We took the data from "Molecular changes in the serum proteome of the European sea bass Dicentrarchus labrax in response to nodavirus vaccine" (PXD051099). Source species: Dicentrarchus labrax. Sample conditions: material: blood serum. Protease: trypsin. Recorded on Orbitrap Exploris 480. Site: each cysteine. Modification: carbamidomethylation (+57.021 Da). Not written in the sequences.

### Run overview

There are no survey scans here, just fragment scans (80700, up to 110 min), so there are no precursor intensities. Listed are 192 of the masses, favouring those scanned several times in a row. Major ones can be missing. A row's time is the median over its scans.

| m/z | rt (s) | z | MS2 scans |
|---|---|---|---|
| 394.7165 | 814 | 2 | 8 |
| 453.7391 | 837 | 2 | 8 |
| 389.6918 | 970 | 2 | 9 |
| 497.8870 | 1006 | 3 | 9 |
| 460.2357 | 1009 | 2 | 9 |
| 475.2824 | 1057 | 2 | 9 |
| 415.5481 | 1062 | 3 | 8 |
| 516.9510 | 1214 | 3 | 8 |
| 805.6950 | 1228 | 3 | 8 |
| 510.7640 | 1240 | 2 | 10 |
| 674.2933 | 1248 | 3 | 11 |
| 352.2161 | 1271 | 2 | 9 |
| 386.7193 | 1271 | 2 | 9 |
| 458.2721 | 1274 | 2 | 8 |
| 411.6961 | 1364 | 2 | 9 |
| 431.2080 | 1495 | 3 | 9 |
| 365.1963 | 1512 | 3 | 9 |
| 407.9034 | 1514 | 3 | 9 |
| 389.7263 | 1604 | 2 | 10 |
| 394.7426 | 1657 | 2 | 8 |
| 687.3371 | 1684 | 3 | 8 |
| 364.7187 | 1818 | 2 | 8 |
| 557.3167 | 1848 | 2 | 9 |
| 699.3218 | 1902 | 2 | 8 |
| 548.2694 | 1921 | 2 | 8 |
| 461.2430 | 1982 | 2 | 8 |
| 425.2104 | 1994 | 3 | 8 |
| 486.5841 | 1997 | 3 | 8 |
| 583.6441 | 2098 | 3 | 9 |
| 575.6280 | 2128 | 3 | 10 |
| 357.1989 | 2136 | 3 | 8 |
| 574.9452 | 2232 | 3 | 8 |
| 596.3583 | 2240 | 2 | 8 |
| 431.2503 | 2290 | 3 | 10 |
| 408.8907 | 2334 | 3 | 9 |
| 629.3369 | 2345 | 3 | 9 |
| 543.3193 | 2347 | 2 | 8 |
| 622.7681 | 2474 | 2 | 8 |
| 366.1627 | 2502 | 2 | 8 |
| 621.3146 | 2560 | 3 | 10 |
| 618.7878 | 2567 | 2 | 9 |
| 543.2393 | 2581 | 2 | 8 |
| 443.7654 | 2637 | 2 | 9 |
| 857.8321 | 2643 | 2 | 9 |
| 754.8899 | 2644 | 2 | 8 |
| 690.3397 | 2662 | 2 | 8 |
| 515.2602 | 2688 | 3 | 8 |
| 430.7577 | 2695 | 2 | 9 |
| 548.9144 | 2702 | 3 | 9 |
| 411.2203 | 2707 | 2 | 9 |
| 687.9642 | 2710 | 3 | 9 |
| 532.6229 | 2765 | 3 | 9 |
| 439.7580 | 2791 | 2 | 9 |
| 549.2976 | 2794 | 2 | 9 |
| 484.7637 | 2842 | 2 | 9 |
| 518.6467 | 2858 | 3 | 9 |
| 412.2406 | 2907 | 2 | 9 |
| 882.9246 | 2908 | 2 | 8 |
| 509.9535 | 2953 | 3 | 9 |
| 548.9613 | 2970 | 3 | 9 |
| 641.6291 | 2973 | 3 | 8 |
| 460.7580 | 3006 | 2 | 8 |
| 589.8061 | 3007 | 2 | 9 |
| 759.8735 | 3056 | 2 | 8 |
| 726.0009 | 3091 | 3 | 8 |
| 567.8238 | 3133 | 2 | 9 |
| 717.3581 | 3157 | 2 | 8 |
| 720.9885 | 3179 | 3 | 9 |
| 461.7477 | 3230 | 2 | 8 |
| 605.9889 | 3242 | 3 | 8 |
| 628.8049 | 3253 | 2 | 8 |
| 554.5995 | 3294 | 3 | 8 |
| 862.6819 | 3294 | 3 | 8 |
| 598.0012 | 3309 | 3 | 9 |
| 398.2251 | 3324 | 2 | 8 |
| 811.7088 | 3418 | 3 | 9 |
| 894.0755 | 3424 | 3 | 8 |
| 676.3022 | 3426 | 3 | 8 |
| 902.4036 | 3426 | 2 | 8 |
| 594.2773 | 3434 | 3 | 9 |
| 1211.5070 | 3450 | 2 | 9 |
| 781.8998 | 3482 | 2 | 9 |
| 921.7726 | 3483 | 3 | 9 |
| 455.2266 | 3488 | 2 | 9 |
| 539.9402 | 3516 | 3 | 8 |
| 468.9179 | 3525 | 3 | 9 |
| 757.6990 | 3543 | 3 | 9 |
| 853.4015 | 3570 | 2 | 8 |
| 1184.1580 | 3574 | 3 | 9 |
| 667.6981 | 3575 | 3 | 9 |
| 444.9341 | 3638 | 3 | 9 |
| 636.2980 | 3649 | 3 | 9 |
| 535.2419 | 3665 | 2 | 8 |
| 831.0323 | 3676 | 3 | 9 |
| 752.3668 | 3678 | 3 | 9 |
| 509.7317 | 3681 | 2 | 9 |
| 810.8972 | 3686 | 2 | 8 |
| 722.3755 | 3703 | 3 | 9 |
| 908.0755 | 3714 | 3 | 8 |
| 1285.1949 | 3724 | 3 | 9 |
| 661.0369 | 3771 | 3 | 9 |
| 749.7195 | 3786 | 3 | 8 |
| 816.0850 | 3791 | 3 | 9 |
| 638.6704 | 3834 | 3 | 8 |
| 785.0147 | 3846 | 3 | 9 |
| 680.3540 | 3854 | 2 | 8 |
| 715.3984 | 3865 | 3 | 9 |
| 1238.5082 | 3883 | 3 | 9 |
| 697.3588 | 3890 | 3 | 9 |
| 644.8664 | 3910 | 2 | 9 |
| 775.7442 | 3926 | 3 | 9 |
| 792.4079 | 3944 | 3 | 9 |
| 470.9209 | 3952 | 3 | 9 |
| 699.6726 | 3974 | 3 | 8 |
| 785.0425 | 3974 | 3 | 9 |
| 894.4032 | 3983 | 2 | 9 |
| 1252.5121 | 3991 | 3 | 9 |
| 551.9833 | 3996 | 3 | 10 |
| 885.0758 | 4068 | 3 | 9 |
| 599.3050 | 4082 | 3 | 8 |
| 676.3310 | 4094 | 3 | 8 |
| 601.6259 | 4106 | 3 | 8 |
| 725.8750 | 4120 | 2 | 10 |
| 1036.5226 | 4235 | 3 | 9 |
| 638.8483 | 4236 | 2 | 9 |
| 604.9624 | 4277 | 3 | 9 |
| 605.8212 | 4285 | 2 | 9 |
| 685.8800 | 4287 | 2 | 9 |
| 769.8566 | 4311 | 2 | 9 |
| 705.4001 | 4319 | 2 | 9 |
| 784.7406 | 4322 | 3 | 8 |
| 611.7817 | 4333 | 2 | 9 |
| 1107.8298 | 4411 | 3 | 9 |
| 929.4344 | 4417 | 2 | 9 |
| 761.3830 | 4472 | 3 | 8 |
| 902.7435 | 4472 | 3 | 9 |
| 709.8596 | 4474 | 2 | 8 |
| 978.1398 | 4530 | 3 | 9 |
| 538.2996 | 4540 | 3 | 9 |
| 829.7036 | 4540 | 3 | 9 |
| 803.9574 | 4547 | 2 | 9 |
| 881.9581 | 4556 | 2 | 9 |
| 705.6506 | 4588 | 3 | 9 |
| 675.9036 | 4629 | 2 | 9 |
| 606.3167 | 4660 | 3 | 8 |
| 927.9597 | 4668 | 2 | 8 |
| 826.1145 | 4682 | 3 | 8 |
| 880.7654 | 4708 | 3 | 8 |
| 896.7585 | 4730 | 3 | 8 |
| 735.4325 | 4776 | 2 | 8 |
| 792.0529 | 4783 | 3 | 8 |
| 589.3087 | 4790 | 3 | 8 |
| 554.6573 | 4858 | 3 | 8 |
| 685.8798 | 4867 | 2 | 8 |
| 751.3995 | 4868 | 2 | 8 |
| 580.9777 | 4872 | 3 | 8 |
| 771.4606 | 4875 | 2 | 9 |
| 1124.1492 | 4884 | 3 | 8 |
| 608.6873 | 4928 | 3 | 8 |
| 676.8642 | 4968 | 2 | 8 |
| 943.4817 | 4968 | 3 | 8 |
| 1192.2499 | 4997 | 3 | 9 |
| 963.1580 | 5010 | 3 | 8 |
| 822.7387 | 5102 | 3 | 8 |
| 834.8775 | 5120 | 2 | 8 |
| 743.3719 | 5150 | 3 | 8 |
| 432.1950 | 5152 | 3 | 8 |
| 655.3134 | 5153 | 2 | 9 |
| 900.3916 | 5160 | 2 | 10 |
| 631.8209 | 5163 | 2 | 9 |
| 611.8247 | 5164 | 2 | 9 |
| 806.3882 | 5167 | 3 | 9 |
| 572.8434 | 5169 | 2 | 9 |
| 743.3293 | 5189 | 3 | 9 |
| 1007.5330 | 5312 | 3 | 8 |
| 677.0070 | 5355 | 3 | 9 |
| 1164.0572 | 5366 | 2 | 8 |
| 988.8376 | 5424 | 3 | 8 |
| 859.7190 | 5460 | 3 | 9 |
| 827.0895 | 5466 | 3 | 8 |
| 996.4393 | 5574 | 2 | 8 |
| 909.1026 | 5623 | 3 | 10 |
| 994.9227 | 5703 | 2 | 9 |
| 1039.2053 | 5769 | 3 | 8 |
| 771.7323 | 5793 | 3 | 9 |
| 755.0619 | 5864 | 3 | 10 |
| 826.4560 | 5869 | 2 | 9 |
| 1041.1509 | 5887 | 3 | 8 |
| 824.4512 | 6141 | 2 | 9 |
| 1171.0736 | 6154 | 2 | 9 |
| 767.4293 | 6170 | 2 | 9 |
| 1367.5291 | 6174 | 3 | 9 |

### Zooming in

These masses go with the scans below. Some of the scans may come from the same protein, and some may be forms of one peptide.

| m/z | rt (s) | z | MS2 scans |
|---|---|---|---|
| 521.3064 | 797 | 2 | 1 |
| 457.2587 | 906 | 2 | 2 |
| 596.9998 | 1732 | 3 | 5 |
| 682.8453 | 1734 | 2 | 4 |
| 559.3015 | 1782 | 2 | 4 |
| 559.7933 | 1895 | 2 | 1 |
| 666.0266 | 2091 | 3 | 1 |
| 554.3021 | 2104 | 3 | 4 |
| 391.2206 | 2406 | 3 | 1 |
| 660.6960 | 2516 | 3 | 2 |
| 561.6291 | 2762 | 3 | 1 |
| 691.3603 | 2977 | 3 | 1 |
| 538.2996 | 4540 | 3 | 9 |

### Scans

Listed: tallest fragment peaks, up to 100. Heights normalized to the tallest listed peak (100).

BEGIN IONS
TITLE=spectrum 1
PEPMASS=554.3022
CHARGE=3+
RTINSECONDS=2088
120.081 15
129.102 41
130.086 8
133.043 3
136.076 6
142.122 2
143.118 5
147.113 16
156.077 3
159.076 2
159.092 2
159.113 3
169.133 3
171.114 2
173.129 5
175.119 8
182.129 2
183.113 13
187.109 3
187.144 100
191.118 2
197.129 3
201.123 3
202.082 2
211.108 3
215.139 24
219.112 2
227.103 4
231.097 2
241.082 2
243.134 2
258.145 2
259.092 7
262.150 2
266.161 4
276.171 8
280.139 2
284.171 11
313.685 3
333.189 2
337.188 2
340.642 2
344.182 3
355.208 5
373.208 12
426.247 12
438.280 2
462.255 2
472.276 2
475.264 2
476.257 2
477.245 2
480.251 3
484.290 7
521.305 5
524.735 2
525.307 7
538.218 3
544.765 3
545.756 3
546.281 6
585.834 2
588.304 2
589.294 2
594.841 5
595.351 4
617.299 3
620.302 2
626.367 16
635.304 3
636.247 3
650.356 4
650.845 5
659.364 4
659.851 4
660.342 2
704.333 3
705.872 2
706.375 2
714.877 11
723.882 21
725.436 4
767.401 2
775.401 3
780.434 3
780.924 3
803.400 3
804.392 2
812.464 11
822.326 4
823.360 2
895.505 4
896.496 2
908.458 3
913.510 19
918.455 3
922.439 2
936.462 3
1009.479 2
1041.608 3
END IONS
What each peak is: 187.144 (a2+); 129.102 (y1-H2O+); 215.139 (b2+); 723.882 (y13++); 913.510 (y9+); 626.367 (y6+); 147.113 (y1+); 120.081 (immonium F); 183.113 (int. VT-H2O); 426.247 (y4+); 284.171 (y2+); 714.877 (y13-H2O++); 812.464 (y8+); 276.171 (int. FK); 130.086 (y1-NH3+); 259.092 (int. EE); 525.307 (y5+); 143.118 (int. VA-CO); 594.841 (y11++); 173.129 (int. VT-CO); 650.845 (y12-NH3++); 355.208 (y3+); 521.305 (y10++); 266.161 (y2-H2O+); 725.436 (y7+); 650.356 (y12-H2O++); 895.505 (y9-H2O+); 659.364 (y12++); 1041.608 (y10+); 780.434 (y14++); 936.462 (b8+); 201.123 (int. VT); 187.109 (int. SV); 159.113 (int. SV-CO); 313.685 (y6++); 197.129 (b2-H2O+); 918.455 (b8-H2O+); 344.182 (b3+); 280.139 (int. AAH); 896.496 (y9-NH3+); 231.097 (int. EE-CO); 243.134 (int. LE); 620.302 (b5+); 585.834 (y11-H2O++); 241.082 (int. EE-H2O); 171.114 (int. VA)
Candidate sequences: {"TLEEFKTSVTVAAHK": "secure, 99%"}
Protein: Inter-alpha-trypsin inhibitor heavy chain 3b, tandem duplicate 1 (LOC127372346, A0A8P4KPX1)

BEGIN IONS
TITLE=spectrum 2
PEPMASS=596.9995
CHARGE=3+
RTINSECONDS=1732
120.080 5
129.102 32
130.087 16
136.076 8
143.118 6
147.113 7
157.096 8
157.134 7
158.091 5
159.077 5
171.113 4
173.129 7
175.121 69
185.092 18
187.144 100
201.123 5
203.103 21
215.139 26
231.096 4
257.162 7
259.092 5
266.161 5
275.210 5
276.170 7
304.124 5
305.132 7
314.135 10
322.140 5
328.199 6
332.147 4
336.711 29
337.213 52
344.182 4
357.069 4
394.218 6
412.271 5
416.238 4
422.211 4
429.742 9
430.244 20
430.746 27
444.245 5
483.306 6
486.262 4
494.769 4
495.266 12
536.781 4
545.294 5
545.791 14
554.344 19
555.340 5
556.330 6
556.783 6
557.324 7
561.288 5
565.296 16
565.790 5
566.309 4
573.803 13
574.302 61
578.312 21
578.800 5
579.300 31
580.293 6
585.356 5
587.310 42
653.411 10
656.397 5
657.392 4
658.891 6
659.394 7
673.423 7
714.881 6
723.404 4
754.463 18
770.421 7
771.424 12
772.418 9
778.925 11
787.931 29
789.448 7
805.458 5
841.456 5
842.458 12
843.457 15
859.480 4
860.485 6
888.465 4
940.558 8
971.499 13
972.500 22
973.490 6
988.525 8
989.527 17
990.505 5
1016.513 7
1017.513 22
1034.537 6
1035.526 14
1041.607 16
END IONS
Against scan 1, the neutral mass is about 128.09 Da heavier. Shared peaks include that scan's b2+, b3+ and y1+. Moved by the same mass: scan 1's y2+ to 412.271 (y3+ here), y3+ to 483.306 (y4+ here), y4+ to 554.344 (y5+ here), y5+ to 653.411 (y6+ here), y6+ to 754.463 (y7+ here).
What each peak is: 187.144 (a2+); 129.102 (y1-H2O+); 787.931 (y14++); 215.139 (b2+); 1017.513 (b9-H2O+); 554.344 (y5+); 754.463 (y7+); 1041.607 (y10+); 130.087 (y1-NH3+); 1035.526 (b9+); 778.925 (y14-H2O++); 653.411 (y6+); 940.558 (y9+); 147.113 (y1+); 659.394 (y12++ isotope); 658.891 (y12++); 483.306 (y4+); 120.080 (immonium F); 275.210 (y2+); 412.271 (y3+); 585.356 (y11++); 723.404 (y13++); 344.182 (b3+)
Candidate sequences: {"TLEEFKTSVTVAAHKK": "secure, 99%"}
Protein: Inter-alpha-trypsin inhibitor heavy chain 3b, tandem duplicate 1 (LOC127372346, A0A8P4KPX1)

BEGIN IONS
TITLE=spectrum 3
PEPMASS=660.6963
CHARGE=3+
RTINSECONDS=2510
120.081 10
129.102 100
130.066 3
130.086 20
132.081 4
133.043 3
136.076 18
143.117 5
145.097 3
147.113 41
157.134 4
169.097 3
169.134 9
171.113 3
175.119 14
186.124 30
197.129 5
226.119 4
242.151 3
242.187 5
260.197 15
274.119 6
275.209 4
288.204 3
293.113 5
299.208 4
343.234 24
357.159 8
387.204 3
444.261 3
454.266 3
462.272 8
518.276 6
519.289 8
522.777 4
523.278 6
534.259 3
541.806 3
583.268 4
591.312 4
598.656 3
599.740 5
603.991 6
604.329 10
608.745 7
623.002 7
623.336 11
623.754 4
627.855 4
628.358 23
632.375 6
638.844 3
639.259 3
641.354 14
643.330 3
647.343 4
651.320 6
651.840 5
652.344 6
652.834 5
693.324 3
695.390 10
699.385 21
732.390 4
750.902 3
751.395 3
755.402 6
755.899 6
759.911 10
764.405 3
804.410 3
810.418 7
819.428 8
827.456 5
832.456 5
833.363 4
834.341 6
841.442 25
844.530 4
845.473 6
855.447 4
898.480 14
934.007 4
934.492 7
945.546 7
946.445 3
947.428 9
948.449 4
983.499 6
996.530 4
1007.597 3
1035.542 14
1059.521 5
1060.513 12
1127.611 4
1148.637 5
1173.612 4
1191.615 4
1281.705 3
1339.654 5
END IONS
What each peak is: 129.102 (y1-H2O+); 147.113 (y1+); 841.442 (y14++); 343.234 (y3+); 699.385 (y6+); 130.086 (y1-NH3+); 136.076 (immonium Y); 641.354 (b11++); 898.480 (y8+); 1035.542 (y9+); 623.336 (y16+++ isotope); 695.390 (y12++); 759.911 (y13++); 819.428 (b14++); 462.272 (b4+); 357.159 (int. QPM); 810.418 (y7-NH3+); 623.002 (y16+++); 945.546 (b8+); 755.899 (b13++ isotope); 518.276 (y9++); 755.402 (b13++); 827.456 (y7+); 832.456 (b7+); 1148.637 (y10+); 143.117 (a2+); 934.007 (y16++); 299.208 (b3+); 591.312 (b5+); 171.113 (b2+); 534.259 (int. YELQ); 1281.705 (b11+); 541.806 (b9++); 454.266 (y4-NH3+); 751.395 (y13-NH3++); 444.261 (b4-H2O+); 638.844 (y11++); 750.902 (y13-H2O++)
Candidate sequences: {"LGKYELQIHAQPMQPVK": "secure, 99%"}
Protein: Inter-alpha-trypsin inhibitor heavy chain 3b, tandem duplicate 1 (LOC127372346, A0A8P4KPX1)

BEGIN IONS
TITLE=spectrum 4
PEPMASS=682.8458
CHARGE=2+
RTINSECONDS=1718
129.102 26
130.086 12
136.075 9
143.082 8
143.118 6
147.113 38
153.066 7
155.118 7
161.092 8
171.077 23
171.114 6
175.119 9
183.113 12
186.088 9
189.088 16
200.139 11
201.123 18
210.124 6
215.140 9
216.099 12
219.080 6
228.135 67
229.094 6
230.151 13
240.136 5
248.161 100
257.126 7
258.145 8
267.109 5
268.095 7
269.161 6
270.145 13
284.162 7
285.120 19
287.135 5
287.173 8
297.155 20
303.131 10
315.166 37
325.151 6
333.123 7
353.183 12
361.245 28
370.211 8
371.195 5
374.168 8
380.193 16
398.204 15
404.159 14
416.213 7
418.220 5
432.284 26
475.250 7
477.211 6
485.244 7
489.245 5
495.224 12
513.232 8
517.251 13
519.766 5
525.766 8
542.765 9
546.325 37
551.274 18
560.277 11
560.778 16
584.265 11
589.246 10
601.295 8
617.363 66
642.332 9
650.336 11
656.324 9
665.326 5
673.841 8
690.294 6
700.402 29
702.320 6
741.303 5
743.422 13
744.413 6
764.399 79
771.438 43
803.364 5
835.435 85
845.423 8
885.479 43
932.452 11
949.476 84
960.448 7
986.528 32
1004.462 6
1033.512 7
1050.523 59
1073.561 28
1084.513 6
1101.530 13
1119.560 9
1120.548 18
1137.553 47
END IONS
What each peak is: 248.161 (y2+); 835.435 (y8+); 949.476 (y9+); 764.399 (y7+); 228.135 (b3+); 617.363 (y6+); 1050.523 (y10+); 1137.553 (y11+); 771.438 (y8-CH4SO+); 885.479 (y9-CH4SO+); 147.113 (y1+); 315.166 (b4+); 546.325 (y5+); 986.528 (y10-CH4SO+); 700.402 (y7-CH4SO+); 1073.561 (y11-CH4SO+); 361.245 (y3+); 129.102 (y1-H2O+); 432.284 (y4+); 171.077 (int. ST-H2O); 297.155 (b4-H2O+); 285.120 (int. STN-H2O); 201.123 (int. LS); 189.088 (int. ST); 398.204 (b5-H2O+); 404.159 (int. NAM(+15.99)A); 517.251 (y10-NH3++); 230.151 (y2-H2O+); 216.099 (int. TN); 183.113 (int. LS-H2O); 130.086 (y1-NH3+); 584.265 (b7-NH3+); 932.452 (y9-NH3+); 200.139 (a3+); 560.277 (y11-H2O++); 303.131 (int. STN); 215.140 (int. IT); 186.088 (int. NA); 161.092 (int. ST-CO); 525.766 (y10++); 513.232 (b6-NH3+); 374.168 (int. STNA); 287.173 (a4+); 601.295 (b7+); 673.841 (parent-H2O++); 370.211 (int. ANAI); 258.145 (int. GLS); 333.123 (int. NAM(+15.99)); 416.213 (b5+); 257.126 (int. ANA); 171.114 (int. GL); 210.124 (b3-H2O+); 219.080 (int. AM(+15.99)); 143.118 (int. GL-CO); 240.136 (int. GLS-H2O); 287.135 (int. TNA); 418.220 (y8++)
Candidate sequences: {"GGLSTNAM(+15.99)ANAITK": "secure, 99%"}
Protein: Inter-alpha-trypsin inhibitor heavy chain 3b, tandem duplicate 1 (LOC127372346, A0A8P4KPX1)

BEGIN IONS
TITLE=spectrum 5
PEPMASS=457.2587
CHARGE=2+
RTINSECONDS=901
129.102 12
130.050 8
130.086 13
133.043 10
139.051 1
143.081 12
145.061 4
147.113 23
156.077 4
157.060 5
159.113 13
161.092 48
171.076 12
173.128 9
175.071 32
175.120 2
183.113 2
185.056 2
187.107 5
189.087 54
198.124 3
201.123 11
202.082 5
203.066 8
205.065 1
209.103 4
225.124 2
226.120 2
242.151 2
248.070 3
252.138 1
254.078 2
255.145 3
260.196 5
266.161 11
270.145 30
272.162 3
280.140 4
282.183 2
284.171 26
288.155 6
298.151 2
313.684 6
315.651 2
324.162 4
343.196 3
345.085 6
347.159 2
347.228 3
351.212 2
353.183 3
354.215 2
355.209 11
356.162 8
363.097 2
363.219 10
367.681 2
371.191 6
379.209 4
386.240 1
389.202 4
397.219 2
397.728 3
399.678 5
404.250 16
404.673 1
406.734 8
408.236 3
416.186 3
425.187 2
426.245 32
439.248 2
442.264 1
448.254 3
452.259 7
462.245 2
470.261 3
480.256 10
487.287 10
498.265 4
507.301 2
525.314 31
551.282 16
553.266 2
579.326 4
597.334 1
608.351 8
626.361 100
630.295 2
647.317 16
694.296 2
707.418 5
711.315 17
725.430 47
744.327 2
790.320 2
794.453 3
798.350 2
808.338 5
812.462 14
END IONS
Compared with scan 1, the neutral mass is about 747.38 Da lighter. Shared peaks include that scan's y2+, y3+, y4+, y5+, y6+, y6++, y7+ and y8+. Shifted by that mass, divided by the ion's charge: that scan's y14++ to 406.734 (y8++ here).
What each peak is: 626.361 (y6+); 189.087 (b2+); 161.092 (a2+); 725.430 (y7+); 426.245 (y4+); 525.314 (y5+); 270.145 (b3-H2O+); 284.171 (y2+); 147.113 (y1+); 812.462 (y8+); 159.113 (int. SV-CO); 130.086 (y1-NH3+); 129.102 (y1-H2O+); 171.076 (b2-H2O+); 143.081 (int. AA); 355.209 (y3+); 201.123 (int. VT); 266.161 (y2-H2O+); 363.219 (y7++); 173.128 (int. VT-CO); 406.734 (y8++); 608.351 (y6-H2O+); 371.191 (b4-H2O+); 288.155 (b3+); 313.684 (y6++); 187.107 (int. SV); 707.418 (y7-H2O+); 280.140 (int. AAH); 389.202 (b4+); 209.103 (int. AH); 379.209 (int. VAAH); 397.728 (y8-H2O++); 794.453 (y8-H2O+); 448.254 (parent-H2O++); 408.236 (y4-H2O+); 343.196 (int. TVAA); 470.261 (b5-H2O+); 272.162 (int. TVA); 183.113 (int. VT-H2O); 354.215 (y7-H2O++); 242.151 (int. VAA)
Candidate sequences: {"TSVTVAAHK": "secure, 99%"}
Protein: Inter-alpha-trypsin inhibitor heavy chain 3b, tandem duplicate 1 (LOC127372346, A0A8P4KPX1)
Probably co-isolated: DSCM(+15.99)GSLK, 2+, precursor 457.19. Ions: 203.066 (b2+); 260.196 (y2+); 347.228 (y3+); 363.097 (b3+); 404.250 (y4+); 551.282 (y5+); 711.315 (y6+); 798.350 (y7+)

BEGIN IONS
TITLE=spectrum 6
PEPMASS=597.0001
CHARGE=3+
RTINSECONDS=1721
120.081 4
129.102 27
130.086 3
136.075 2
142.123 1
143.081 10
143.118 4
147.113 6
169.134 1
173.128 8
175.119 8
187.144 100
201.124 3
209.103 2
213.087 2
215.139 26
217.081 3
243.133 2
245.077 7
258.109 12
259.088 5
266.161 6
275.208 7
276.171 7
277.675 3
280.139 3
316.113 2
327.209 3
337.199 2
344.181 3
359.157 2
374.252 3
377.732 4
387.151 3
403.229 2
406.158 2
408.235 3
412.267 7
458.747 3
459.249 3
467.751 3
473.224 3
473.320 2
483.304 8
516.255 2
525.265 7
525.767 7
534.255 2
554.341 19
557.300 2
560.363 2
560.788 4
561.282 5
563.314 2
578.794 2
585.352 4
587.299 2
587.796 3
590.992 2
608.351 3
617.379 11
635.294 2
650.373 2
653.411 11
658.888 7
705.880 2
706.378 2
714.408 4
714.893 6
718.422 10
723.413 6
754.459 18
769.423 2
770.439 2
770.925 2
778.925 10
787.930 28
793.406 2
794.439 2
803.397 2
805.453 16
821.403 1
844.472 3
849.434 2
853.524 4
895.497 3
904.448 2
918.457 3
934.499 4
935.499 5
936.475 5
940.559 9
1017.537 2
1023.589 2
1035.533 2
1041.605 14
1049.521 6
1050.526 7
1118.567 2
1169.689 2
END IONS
Same precursor as scan 2 and at about the same time. The peaks in common include that scan's y6+, y7+, y9+, y10+, y11++, y12++, y13++ and y14++.
What each peak is: 187.144 (a2+); 787.930 (y14++); 129.102 (y1-H2O+); 215.139 (b2+); 554.341 (y5+); 754.459 (y7+); 1041.605 (y10+); 653.411 (y6+); 778.925 (y14-H2O++); 143.081 (int. AA); 940.559 (y9+); 173.128 (int. VT-CO); 483.304 (y4+); 658.888 (y12++); 412.267 (y3+); 276.171 (int. FK); 275.208 (y2+); 147.113 (y1+); 723.413 (y13++); 714.893 (y13-NH3++); 266.161 (int. HK); 936.475 (b8+); 120.081 (immonium F); 585.352 (y11++); 853.524 (y8+); 714.408 (y13-H2O++); 377.732 (y7++); 344.181 (b3+); 130.086 (y1-NH3+); 408.235 (int. AAHK); 473.224 (b4+); 327.209 (y6++); 918.457 (b8-H2O+); 201.124 (int. VT); 844.472 (y15++); 277.675 (y5++); 280.139 (int. AAH); 1023.589 (y10-H2O+); 1118.567 (b10-H2O+); 243.133 (int. LE); 1035.533 (b9+); 1169.689 (y11+); 590.992 (parent-H2O+++); 563.314 (y15+++); 849.434 (b7+); 534.255 (int. EEFK); 406.158 (int. EEF); 337.199 (int. AHK); 650.373 (y12-NH3++); 209.103 (int. AH)
Candidate sequences: {"TLEEFKTSVTVAAHKK": "secure, 99%"}
Protein: Inter-alpha-trypsin inhibitor heavy chain 3b, tandem duplicate 1 (LOC127372346, A0A8P4KPX1)

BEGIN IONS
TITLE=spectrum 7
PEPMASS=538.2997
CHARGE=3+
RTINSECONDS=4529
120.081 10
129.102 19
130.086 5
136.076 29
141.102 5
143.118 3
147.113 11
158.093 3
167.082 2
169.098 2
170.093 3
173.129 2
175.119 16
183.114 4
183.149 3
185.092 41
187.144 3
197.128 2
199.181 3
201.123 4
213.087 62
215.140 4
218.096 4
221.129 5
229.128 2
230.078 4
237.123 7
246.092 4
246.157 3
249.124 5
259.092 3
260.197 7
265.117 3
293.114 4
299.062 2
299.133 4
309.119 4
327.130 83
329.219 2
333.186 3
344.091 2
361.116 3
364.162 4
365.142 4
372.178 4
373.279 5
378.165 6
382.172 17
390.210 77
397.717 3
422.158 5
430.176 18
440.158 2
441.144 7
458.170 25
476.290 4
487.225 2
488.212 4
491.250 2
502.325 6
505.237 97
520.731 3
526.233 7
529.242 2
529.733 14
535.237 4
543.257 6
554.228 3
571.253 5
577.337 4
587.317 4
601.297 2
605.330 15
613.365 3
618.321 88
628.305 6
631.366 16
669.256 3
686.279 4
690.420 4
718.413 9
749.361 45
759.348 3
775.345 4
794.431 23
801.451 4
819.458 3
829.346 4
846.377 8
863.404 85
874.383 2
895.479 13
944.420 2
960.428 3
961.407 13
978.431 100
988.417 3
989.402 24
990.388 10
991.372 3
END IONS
What each peak is: 136.076 (immonium Y); 794.431 (y6+); 129.102 (y1-H2O+); 631.366 (y5+); 605.330 (b5+); 895.479 (y7+); 147.113 (y1+); 120.081 (immonium F); 718.413 (b6+); 260.197 (y2+); 502.325 (y4+); 130.086 (y1-NH3+); 373.279 (y3+); 690.420 (a6+); 587.317 (b5-H2O+); 476.290 (b4+); 801.451 (b7-H2O+); 577.337 (a5+); 819.458 (b7+); 187.144 (y3++); 397.717 (y6++); 329.219 (b3+)
Candidate sequences: {"KVTFELTYEELLK": "probable, 90%"}
Protein: Inter-alpha-trypsin inhibitor heavy chain 3b, tandem duplicate 1 (LOC127372346, A0A8P4KPX1)

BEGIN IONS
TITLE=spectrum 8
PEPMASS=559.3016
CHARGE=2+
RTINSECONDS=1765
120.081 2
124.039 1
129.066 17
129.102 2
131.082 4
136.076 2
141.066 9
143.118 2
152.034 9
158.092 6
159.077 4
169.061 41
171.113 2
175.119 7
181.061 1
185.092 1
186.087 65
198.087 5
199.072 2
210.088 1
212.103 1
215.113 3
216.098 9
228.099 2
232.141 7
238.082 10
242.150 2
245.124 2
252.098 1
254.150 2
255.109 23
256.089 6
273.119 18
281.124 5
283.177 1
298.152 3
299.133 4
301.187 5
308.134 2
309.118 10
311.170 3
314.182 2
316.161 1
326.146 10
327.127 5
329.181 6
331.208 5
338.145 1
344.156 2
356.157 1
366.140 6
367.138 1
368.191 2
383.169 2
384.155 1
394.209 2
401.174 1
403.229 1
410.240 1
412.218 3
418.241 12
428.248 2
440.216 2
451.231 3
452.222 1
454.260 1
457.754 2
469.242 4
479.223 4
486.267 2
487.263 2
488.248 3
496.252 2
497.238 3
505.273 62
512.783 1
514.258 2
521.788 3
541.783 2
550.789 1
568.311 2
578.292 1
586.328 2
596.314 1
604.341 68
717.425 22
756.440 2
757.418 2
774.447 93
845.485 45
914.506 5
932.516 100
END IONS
What each peak is: 932.516 (y10+); 774.447 (y8+); 604.341 (y6+); 186.087 (b2+); 505.273 (y5+); 845.485 (y9+); 169.061 (b2-NH3+); 255.109 (b3-H2O+); 717.425 (y7+); 273.119 (b3+); 129.066 (int. AG); 418.241 (y4+); 326.146 (b4-H2O+); 216.098 (int. QS); 141.066 (int. SA-H2O); 232.141 (y2+); 175.119 (y1+); 158.092 (a2+); 256.089 (b3-NH3+); 329.181 (int. SAGL); 198.087 (int. QS-H2O); 327.127 (b4-NH3+); 331.208 (y3+); 914.506 (y10-H2O+); 159.077 (int. SA); 131.082 (int. SA-CO); 497.238 (b6-NH3+); 521.788 (y11-H2O++); 215.113 (y2-NH3+); 488.248 (y5-NH3+); 496.252 (b6-H2O+); 171.113 (int. GL); 514.258 (b6+); 242.150 (int. AGL); 486.267 (a6+); 143.118 (int. GL-CO); 757.418 (y8-NH3+); 314.182 (y3-NH3+); 383.169 (b5-H2O+); 245.124 (a3+); 344.156 (b4+); 487.263 (y5-H2O+); 756.440 (y8-H2O+); 457.754 (y10-H2O++); 586.328 (y6-H2O+); 384.155 (b5-NH3+); 401.174 (b5+); 550.789 (parent-NH3++); 316.161 (a4+)
Candidate sequences: {"GQSAGLVSSVGR": "secure, 99%"}
Protein: Inter-alpha-trypsin inhibitor heavy chain 3b, tandem duplicate 1 (LOC127372346, A0A8P4KPX1)

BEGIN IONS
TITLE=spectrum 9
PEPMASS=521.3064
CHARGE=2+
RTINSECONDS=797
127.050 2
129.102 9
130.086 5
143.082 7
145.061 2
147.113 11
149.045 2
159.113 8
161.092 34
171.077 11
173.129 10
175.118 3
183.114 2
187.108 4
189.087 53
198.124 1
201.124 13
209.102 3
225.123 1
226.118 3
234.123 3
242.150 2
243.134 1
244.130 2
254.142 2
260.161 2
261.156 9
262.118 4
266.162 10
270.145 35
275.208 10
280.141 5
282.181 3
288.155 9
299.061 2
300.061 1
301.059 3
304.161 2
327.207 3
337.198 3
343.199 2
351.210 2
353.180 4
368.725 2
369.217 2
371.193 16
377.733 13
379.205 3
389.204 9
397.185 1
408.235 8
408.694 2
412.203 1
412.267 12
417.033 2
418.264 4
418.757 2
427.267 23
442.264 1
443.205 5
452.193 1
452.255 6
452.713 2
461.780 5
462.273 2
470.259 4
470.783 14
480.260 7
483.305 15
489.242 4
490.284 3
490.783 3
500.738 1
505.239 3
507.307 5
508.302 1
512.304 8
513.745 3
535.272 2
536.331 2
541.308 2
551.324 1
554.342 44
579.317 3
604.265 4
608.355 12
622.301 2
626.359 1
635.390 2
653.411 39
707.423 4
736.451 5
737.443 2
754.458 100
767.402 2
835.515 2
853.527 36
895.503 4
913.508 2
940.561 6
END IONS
Against scan 5, the neutral mass is about 128.10 Da heavier. The peaks in common include scan 5's b2+, b3+, b4+ and y1+. Moved by the same mass: that scan's y2+ to 412.267 (y3+ here), y3+ to 483.305 (y4+ here), y4+ to 554.342 (y5+ here), y5+ to 653.411 (y6+ here), y6+ to 754.458 (y7+ here).
What each peak is: 754.458 (y7+); 189.087 (b2+); 554.342 (y5+); 653.411 (y6+); 853.527 (y8+); 270.145 (b3-H2O+); 161.092 (a2+); 427.267 (y8++); 371.193 (b4-H2O+); 483.305 (y4+); 470.783 (y9++); 201.124 (int. VT); 377.733 (y7++); 412.267 (y3+); 171.077 (b2-H2O+); 147.113 (y1+); 266.162 (int. HK); 173.129 (int. VT-CO); 275.208 (y2+); 389.204 (b4+); 129.102 (y1-H2O+); 288.155 (b3+); 512.304 (parent-H2O++); 408.235 (int. AAHK); 159.113 (int. SV-CO); 143.082 (int. AA); 940.561 (y9+); 736.451 (y7-H2O+); 461.780 (y9-H2O++); 130.086 (y1-NH3+); 280.141 (int. AAH); 895.503 (b9+); 418.264 (y8-H2O++); 470.259 (b5-H2O+); 187.108 (int. SV); 337.198 (int. AHK); 327.207 (y6++); 209.102 (int. AH); 418.757 (y8-NH3++); 835.515 (y8-H2O+); 369.217 (y7-NH3++); 183.114 (int. VT-H2O); 767.402 (b8+); 260.161 (a3+); 368.725 (y7-H2O++); 462.273 (y9-NH3++); 343.199 (int. TVAA); 242.150 (int. VAA)
Candidate sequences: {"TSVTVAAHKK": "secure, 99%"}
Protein: Inter-alpha-trypsin inhibitor heavy chain 3b, tandem duplicate 1 (LOC127372346, A0A8P4KPX1)

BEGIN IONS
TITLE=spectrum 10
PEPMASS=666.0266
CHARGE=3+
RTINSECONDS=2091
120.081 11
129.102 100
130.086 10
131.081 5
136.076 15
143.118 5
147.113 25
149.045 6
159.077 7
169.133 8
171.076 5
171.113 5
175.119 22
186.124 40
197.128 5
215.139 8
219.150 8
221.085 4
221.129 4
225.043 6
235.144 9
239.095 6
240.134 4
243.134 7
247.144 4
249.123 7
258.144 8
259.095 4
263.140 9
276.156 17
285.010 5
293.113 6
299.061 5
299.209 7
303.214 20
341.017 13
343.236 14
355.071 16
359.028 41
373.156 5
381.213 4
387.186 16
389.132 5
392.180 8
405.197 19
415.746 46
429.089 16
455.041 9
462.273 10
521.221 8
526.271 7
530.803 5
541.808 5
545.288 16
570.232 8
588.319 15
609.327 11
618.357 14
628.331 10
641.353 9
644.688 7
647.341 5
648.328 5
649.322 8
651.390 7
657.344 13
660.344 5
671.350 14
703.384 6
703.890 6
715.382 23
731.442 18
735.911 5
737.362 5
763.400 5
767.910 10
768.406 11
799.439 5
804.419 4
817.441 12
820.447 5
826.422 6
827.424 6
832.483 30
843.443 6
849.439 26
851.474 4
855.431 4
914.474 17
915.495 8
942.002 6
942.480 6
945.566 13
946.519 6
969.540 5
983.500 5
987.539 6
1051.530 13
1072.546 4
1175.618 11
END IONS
Compared with scan 3, this peptide measures about 15.99 Da heavier. Recurring here: scan 3's b2+, b3+, b4+, b9++, b11++, y1+ and y3+. Moved by the same mass, divided by the ion's charge: scan 3's b13++ to 763.400, b14++ to 827.424, y6+ to 715.382, y7+ to 843.443, y8+ to 914.474.
What each peak is: 129.102 (y1-H2O+); 849.439 (y14++); 147.113 (y1+); 715.382 (y6+); 914.474 (y8+); 136.076 (immonium Y); 343.236 (y3+); 1051.530 (y9+); 817.441 (y14-CH4SO++); 768.406 (y13++ isotope); 609.327 (y15+++); 767.910 (y13++); 628.331 (y16+++); 130.086 (y1-NH3+); 462.273 (b4+); 641.353 (b11++); 526.271 (y9++); 299.209 (b3+); 703.890 (y12++ isotope); 703.384 (y12++); 942.002 (y16++); 827.424 (b14++); 843.443 (y7+); 987.539 (y9-CH4SO+); 826.422 (y7-NH3+); 541.808 (b9++); 735.911 (y13-CH4SO++); 373.156 (int. QPM(+15.99)); 763.400 (b13++); 660.344 (parent-NH3+++); 171.113 (b2+); 143.118 (a2+)
Candidate sequences: {"LGKYELQIHAQPM(+15.99)QPVK": "secure, 99%"}
Protein: Inter-alpha-trypsin inhibitor heavy chain 3b, tandem duplicate 1 (LOC127372346, A0A8P4KPX1)

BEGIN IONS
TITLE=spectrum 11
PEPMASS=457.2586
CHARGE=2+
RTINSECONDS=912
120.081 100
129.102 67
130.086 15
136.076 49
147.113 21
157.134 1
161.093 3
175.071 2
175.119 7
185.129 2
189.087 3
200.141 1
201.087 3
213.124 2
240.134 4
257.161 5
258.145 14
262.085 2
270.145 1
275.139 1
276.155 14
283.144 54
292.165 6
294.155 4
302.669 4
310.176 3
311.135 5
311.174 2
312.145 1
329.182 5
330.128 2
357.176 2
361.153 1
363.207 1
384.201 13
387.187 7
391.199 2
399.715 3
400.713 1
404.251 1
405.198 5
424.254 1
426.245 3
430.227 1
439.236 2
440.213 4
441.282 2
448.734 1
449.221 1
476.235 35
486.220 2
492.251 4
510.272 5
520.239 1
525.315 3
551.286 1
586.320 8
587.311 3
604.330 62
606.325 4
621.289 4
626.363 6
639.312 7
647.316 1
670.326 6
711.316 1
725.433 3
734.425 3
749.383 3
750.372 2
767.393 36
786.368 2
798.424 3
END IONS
Same precursor as scan 5 and at about the same time. Shared peaks include that scan's b2+, y1+, y4+, y5+, y6+ and y7+.
What each peak is: 129.102 (y1-H2O+); 767.393 (b8+); 147.113 (y1+); 130.086 (y1-NH3+); 384.201 (b8++); 626.363 (y6+); 161.093 (a2+); 189.087 (b2+); 426.245 (y4+); 725.433 (y7+); 525.315 (y5+); 270.145 (b3-H2O+)
Candidate sequences: {"TSVTVAAHK": "probable, 95%"}
Protein: Inter-alpha-trypsin inhibitor heavy chain 3b, tandem duplicate 1 (LOC127372346, A0A8P4KPX1)
Probably co-isolated: FYKAEEK, 2+, precursor 457.73. Ions: 276.155 (y2+); 405.198 (y3+); 439.236 (b3+); 476.235 (y4+); 510.272 (b4+); 604.330 (y5+); 639.312 (b5+)

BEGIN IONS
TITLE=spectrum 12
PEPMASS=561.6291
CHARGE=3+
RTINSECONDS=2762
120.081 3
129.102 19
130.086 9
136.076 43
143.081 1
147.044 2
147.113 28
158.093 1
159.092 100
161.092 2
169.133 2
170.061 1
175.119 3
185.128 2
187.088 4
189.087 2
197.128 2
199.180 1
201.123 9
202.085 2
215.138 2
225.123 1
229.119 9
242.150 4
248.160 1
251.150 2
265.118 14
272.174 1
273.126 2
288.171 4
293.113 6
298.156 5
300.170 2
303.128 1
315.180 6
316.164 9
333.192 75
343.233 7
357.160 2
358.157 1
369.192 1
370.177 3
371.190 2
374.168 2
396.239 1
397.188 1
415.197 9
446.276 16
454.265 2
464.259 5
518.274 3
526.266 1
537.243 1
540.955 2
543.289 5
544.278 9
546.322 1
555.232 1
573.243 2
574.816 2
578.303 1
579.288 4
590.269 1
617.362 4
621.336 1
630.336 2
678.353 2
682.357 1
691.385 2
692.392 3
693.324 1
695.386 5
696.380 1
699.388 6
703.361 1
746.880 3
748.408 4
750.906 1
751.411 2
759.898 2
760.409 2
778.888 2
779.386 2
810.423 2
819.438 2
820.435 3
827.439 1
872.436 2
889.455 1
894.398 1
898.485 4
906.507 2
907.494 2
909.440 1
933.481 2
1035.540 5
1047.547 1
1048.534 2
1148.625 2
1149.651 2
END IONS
What each peak is: 136.076 (immonium Y); 147.113 (y1+); 129.102 (y1-H2O+); 265.118 (a2+); 130.086 (y1-NH3+); 343.233 (y3+); 293.113 (b2+); 699.388 (y6+); 1035.540 (y9+); 695.386 (y12++); 898.485 (y8+); 518.274 (y9++); 1148.625 (y10+); 357.160 (int. QPM); 630.336 (y11-NH3++); 371.190 (int. ELQ); 574.816 (y10++); 810.423 (y7-NH3+); 454.265 (y4-NH3+); 751.411 (y13-H2O++ isotope); 750.906 (y13-H2O++); 827.439 (y7+); 682.357 (y6-NH3+)
Candidate sequences: {"YELQIHAQPMQPVK selected as M+1": "secure, 99%"}
Protein: Inter-alpha-trypsin inhibitor heavy chain 3b, tandem duplicate 1 (LOC127372346, A0A8P4KPX1)

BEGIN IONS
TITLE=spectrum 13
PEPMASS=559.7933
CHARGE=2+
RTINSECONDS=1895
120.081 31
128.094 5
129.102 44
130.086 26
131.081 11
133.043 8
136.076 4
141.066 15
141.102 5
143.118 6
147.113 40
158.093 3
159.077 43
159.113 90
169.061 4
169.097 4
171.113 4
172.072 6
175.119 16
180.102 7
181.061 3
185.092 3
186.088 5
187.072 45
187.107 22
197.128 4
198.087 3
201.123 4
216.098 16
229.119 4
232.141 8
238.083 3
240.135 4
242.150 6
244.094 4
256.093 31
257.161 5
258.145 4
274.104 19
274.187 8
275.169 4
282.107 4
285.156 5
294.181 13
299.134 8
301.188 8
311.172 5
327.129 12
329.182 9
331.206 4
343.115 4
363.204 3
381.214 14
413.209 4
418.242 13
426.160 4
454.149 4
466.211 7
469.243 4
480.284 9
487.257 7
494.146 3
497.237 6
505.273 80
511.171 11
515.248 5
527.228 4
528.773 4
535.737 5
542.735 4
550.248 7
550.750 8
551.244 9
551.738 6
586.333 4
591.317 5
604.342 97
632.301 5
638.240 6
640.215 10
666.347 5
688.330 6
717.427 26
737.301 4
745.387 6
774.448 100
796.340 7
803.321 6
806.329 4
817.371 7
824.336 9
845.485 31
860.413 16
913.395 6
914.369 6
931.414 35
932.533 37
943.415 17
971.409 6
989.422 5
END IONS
Against scan 8, the neutral mass is about 0.98 Da heavier. Recurring here: that scan's y2+, y3+, y4+, y5+, y6+, y7+, y8+ and y9+. Moved by the same mass: that scan's b2+ to 187.072, b3+ to 274.104, b6+ to 515.248.
What each peak is: 774.448 (y8+); 604.342 (y6+); 159.113 (int. VS-CO); 505.273 (y5+); 187.072 (b2+); 159.077 (a2+); 845.485 (y9+); 256.093 (b3-H2O+); 717.427 (y7+); 187.107 (int. VS); 274.104 (b3+); 216.098 (int. SAG); 175.119 (y1+); 418.242 (y4+); 327.129 (b4-H2O+); 329.182 (int. SAGL); 232.141 (y2+); 143.118 (int. GL-CO); 242.150 (int. AGL); 497.237 (b6-H2O+); 515.248 (b6+); 331.206 (y3+); 169.097 (int. VS-H2O); 171.113 (int. GL); 169.061 (b2-H2O+); 586.333 (y6-H2O+); 158.093 (y1-NH3+); 198.087 (int. SAG-H2O)
Candidate sequences: {"GQ(+0.98)SAGLVSSVGR": "secure, 98%"}
Protein: Inter-alpha-trypsin inhibitor heavy chain 3b, tandem duplicate 1 (LOC127372346, A0A8P4KPX1)

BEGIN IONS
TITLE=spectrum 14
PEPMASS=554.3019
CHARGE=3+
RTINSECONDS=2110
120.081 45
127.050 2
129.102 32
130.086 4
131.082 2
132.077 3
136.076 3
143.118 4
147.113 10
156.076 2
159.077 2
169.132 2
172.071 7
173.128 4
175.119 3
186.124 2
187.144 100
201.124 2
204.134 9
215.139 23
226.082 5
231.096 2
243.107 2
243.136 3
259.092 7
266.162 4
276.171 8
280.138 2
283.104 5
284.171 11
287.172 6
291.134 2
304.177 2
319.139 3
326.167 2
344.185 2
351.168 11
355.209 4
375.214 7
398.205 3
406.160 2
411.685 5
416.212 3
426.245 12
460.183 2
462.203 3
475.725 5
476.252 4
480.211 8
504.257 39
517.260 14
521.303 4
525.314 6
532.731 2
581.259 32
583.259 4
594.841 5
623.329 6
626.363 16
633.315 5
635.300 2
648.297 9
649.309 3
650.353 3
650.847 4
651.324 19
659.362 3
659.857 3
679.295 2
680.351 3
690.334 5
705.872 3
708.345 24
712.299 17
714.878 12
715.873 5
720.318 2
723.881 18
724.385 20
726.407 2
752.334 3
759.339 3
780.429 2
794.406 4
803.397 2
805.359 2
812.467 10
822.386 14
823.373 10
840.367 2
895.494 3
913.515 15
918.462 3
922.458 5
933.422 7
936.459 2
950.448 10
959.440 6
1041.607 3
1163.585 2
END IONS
The same precursor as scan 1 and at about the same time. Shared peaks include scan 1's y8+, y9+, y10+, y10++, y11++, y12++, y13++ and y14++.
What each peak is: 187.144 (a2+); 120.081 (immonium F); 129.102 (y1-H2O+); 215.139 (b2+); 724.385 (y13++ isotope); 723.881 (y13++); 626.363 (y6+); 913.515 (y9+); 426.245 (y4+); 714.878 (y13-H2O++); 284.171 (y2+); 147.113 (y1+); 812.467 (y8+); 276.171 (int. FK); 259.092 (int. EE); 525.314 (y5+); 594.841 (y11++); 355.209 (y3+); 521.303 (y10++); 650.847 (y12-NH3++); 130.086 (y1-NH3+); 173.128 (int. VT-CO); 266.162 (y2-H2O+); 416.212 (b7-H2O++); 659.857 (y12++ isotope); 918.462 (b8-H2O+); 650.353 (y12-H2O++); 659.362 (y12++); 1041.607 (y10+); 243.136 (int. LE); 895.494 (y9-H2O+); 936.459 (b8+); 780.429 (y14++); 231.096 (int. EE-CO); 201.124 (int. VT); 326.167 (b3-H2O+); 280.138 (int. AAH); 406.160 (int. EEF); 344.185 (b3+)
Candidate sequences: {"TLEEFKTSVTVAAHK": "secure, 99%"}
Protein: Inter-alpha-trypsin inhibitor heavy chain 3b, tandem duplicate 1 (LOC127372346, A0A8P4KPX1)
Probably co-isolated: RFAEFGNQMTEM(+15.99)GK, 3+, precursor 554.59. Ions: 204.134 (y2+); 304.177 (b2+); 351.168 (y3+); 375.214 (b3+); 480.211 (y4+); 504.257 (b4+); 581.259 (y5+); 651.324 (b5+); 708.345 (b6+); 712.299 (y6+); 822.386 (b7+); 950.448 (b8+)

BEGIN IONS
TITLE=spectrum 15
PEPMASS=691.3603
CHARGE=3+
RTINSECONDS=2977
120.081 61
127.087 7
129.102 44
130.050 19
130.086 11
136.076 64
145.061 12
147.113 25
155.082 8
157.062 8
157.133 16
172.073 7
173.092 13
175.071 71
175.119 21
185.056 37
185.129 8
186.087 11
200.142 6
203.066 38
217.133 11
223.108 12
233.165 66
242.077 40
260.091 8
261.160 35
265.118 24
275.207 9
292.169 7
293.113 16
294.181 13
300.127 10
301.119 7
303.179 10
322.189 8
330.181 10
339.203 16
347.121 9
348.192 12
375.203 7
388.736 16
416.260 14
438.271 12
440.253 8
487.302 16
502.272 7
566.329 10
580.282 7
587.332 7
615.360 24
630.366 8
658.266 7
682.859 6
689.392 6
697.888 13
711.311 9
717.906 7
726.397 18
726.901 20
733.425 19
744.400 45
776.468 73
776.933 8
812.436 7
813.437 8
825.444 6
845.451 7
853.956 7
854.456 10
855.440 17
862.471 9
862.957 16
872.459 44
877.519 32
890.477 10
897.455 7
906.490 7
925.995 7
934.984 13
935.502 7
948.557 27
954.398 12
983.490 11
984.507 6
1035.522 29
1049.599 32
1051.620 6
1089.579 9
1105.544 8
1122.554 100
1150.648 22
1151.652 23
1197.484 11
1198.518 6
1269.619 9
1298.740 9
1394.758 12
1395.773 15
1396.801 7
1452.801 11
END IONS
What each peak is: 136.076 (immonium Y); 120.081 (immonium F); 129.102 (y1-H2O+); 147.113 (y1+); 265.118 (a2+); 733.425 (y6+); 855.440 (b7+); 293.113 (b2+); 294.181 (y2+); 983.490 (b8+); 130.086 (y1-NH3+); 890.477 (y15++); 1089.579 (y9+)
Candidate sequences: {"YELQIHAQPMQPVKDFK": "probable, 90%"}
Protein: Inter-alpha-trypsin inhibitor heavy chain 3b, tandem duplicate 1 (LOC127372346, A0A8P4KPX1)
Probably co-isolated: LFSYQEQALQR, 2+, precursor 691.86. Ions: 175.119 (y1+); 261.160 (b2+); 303.179 (y2+); 348.192 (b3+); 416.260 (y3+); 487.302 (y4+); 615.360 (y5+); 744.400 (y6+); 872.459 (y7+); 1035.522 (y8+); 1122.554 (y9+); 1269.619 (y10+)

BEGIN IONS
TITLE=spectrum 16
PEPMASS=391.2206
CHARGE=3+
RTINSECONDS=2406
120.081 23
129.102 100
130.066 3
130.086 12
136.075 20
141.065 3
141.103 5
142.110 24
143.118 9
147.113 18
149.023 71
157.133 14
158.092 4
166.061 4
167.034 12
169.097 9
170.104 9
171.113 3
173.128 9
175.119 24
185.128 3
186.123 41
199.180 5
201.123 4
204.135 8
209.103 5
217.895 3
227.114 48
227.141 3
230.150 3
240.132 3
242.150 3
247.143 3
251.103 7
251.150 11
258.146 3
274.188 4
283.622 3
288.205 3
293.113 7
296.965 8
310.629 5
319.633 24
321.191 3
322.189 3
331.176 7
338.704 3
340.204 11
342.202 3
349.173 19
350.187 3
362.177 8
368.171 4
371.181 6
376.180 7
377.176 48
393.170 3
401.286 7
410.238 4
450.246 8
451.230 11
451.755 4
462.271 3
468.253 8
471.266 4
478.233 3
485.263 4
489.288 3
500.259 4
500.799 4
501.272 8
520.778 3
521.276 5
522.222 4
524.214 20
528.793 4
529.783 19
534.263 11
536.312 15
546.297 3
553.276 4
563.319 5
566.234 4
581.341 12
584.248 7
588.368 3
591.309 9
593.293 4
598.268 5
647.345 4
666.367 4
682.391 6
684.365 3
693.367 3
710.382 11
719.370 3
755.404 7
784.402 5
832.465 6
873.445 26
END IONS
Against scan 3, the neutral mass is about 808.43 Da lighter. The peaks in common include scan 3's b2+, b4+, b5+ and b7+. Shifted by that mass, divided by the ion's charge: that scan's y9+ to 227.114 (y2+ here), y10+ to 340.204 (y3+ here), y16++ to 529.783 (y9++ here).
What each peak is: 227.114 (y2+); 873.445 (y7+); 136.075 (immonium Y); 529.783 (y9++); 581.341 (y5+); 340.204 (y3+); 710.382 (y6+); 451.230 (y4-NH3+); 143.118 (a2+); 591.309 (b5+); 501.272 (y8++); 468.253 (y4+); 450.246 (y4-H2O+); 832.465 (b7+); 141.103 (b3-H2O++); 209.103 (y2-H2O+); 563.319 (a5+); 521.276 (y9-NH3++); 171.113 (b2+); 462.271 (b4+); 520.778 (y9-H2O++); 322.189 (y3-H2O+); 693.367 (y6-NH3+)
Candidate sequences: {"LGKYELQIHA": "secure, 99%"}
Protein: Inter-alpha-trypsin inhibitor heavy chain 3b, tandem duplicate 1 (LOC127372346, A0A8P4KPX1)

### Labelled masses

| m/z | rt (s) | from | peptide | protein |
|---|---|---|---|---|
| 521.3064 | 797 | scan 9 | TSVTVAAHKK | Inter-alpha-trypsin inhibitor heavy chain 3b, tandem duplicate 1 (A0A8P4KPX1) |
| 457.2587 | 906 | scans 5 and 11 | TSVTVAAHK | Inter-alpha-trypsin inhibitor heavy chain 3b, tandem duplicate 1 (A0A8P4KPX1) |
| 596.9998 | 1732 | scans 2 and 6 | TLEEFKTSVTVAAHKK | Inter-alpha-trypsin inhibitor heavy chain 3b, tandem duplicate 1 (A0A8P4KPX1) |
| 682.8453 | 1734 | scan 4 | GGLSTNAM(+15.99)ANAITK | Inter-alpha-trypsin inhibitor heavy chain 3b, tandem duplicate 1 (A0A8P4KPX1) |
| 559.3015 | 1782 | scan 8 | GQSAGLVSSVGR | Inter-alpha-trypsin inhibitor heavy chain 3b, tandem duplicate 1 (A0A8P4KPX1) |
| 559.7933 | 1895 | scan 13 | GQ(+0.98)SAGLVSSVGR | Inter-alpha-trypsin inhibitor heavy chain 3b, tandem duplicate 1 (A0A8P4KPX1) |
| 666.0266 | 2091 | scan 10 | LGKYELQIHAQPM(+15.99)QPVK | Inter-alpha-trypsin inhibitor heavy chain 3b, tandem duplicate 1 (A0A8P4KPX1) |
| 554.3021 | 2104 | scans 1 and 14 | TLEEFKTSVTVAAHK | Inter-alpha-trypsin inhibitor heavy chain 3b, tandem duplicate 1 (A0A8P4KPX1) |
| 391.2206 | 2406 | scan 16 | LGKYELQIHA | Inter-alpha-trypsin inhibitor heavy chain 3b, tandem duplicate 1 (A0A8P4KPX1) |
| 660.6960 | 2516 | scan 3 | LGKYELQIHAQPMQPVK | Inter-alpha-trypsin inhibitor heavy chain 3b, tandem duplicate 1 (A0A8P4KPX1) |
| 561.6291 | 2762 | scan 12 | YELQIHAQPMQPVK selected as M+1 | Inter-alpha-trypsin inhibitor heavy chain 3b, tandem duplicate 1 (A0A8P4KPX1) |
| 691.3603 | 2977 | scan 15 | YELQIHAQPMQPVKDFK | Inter-alpha-trypsin inhibitor heavy chain 3b, tandem duplicate 1 (A0A8P4KPX1) |
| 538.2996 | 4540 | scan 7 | KVTFELTYEELLK | Inter-alpha-trypsin inhibitor heavy chain 3b, tandem duplicate 1 (A0A8P4KPX1) |

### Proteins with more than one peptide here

- Scans 1, 2, 3, 4, 5, 6, 7, 8, 9, 10, 11, 12, 13, 14, 15 and 16: 11 peptides of Inter-alpha-trypsin inhibitor heavy chain 3b, tandem duplicate 1 (LOC127372346, A0A8P4KPX1). These scans cover residues 106-145, 148-167 and 185-198 of its 919 residues.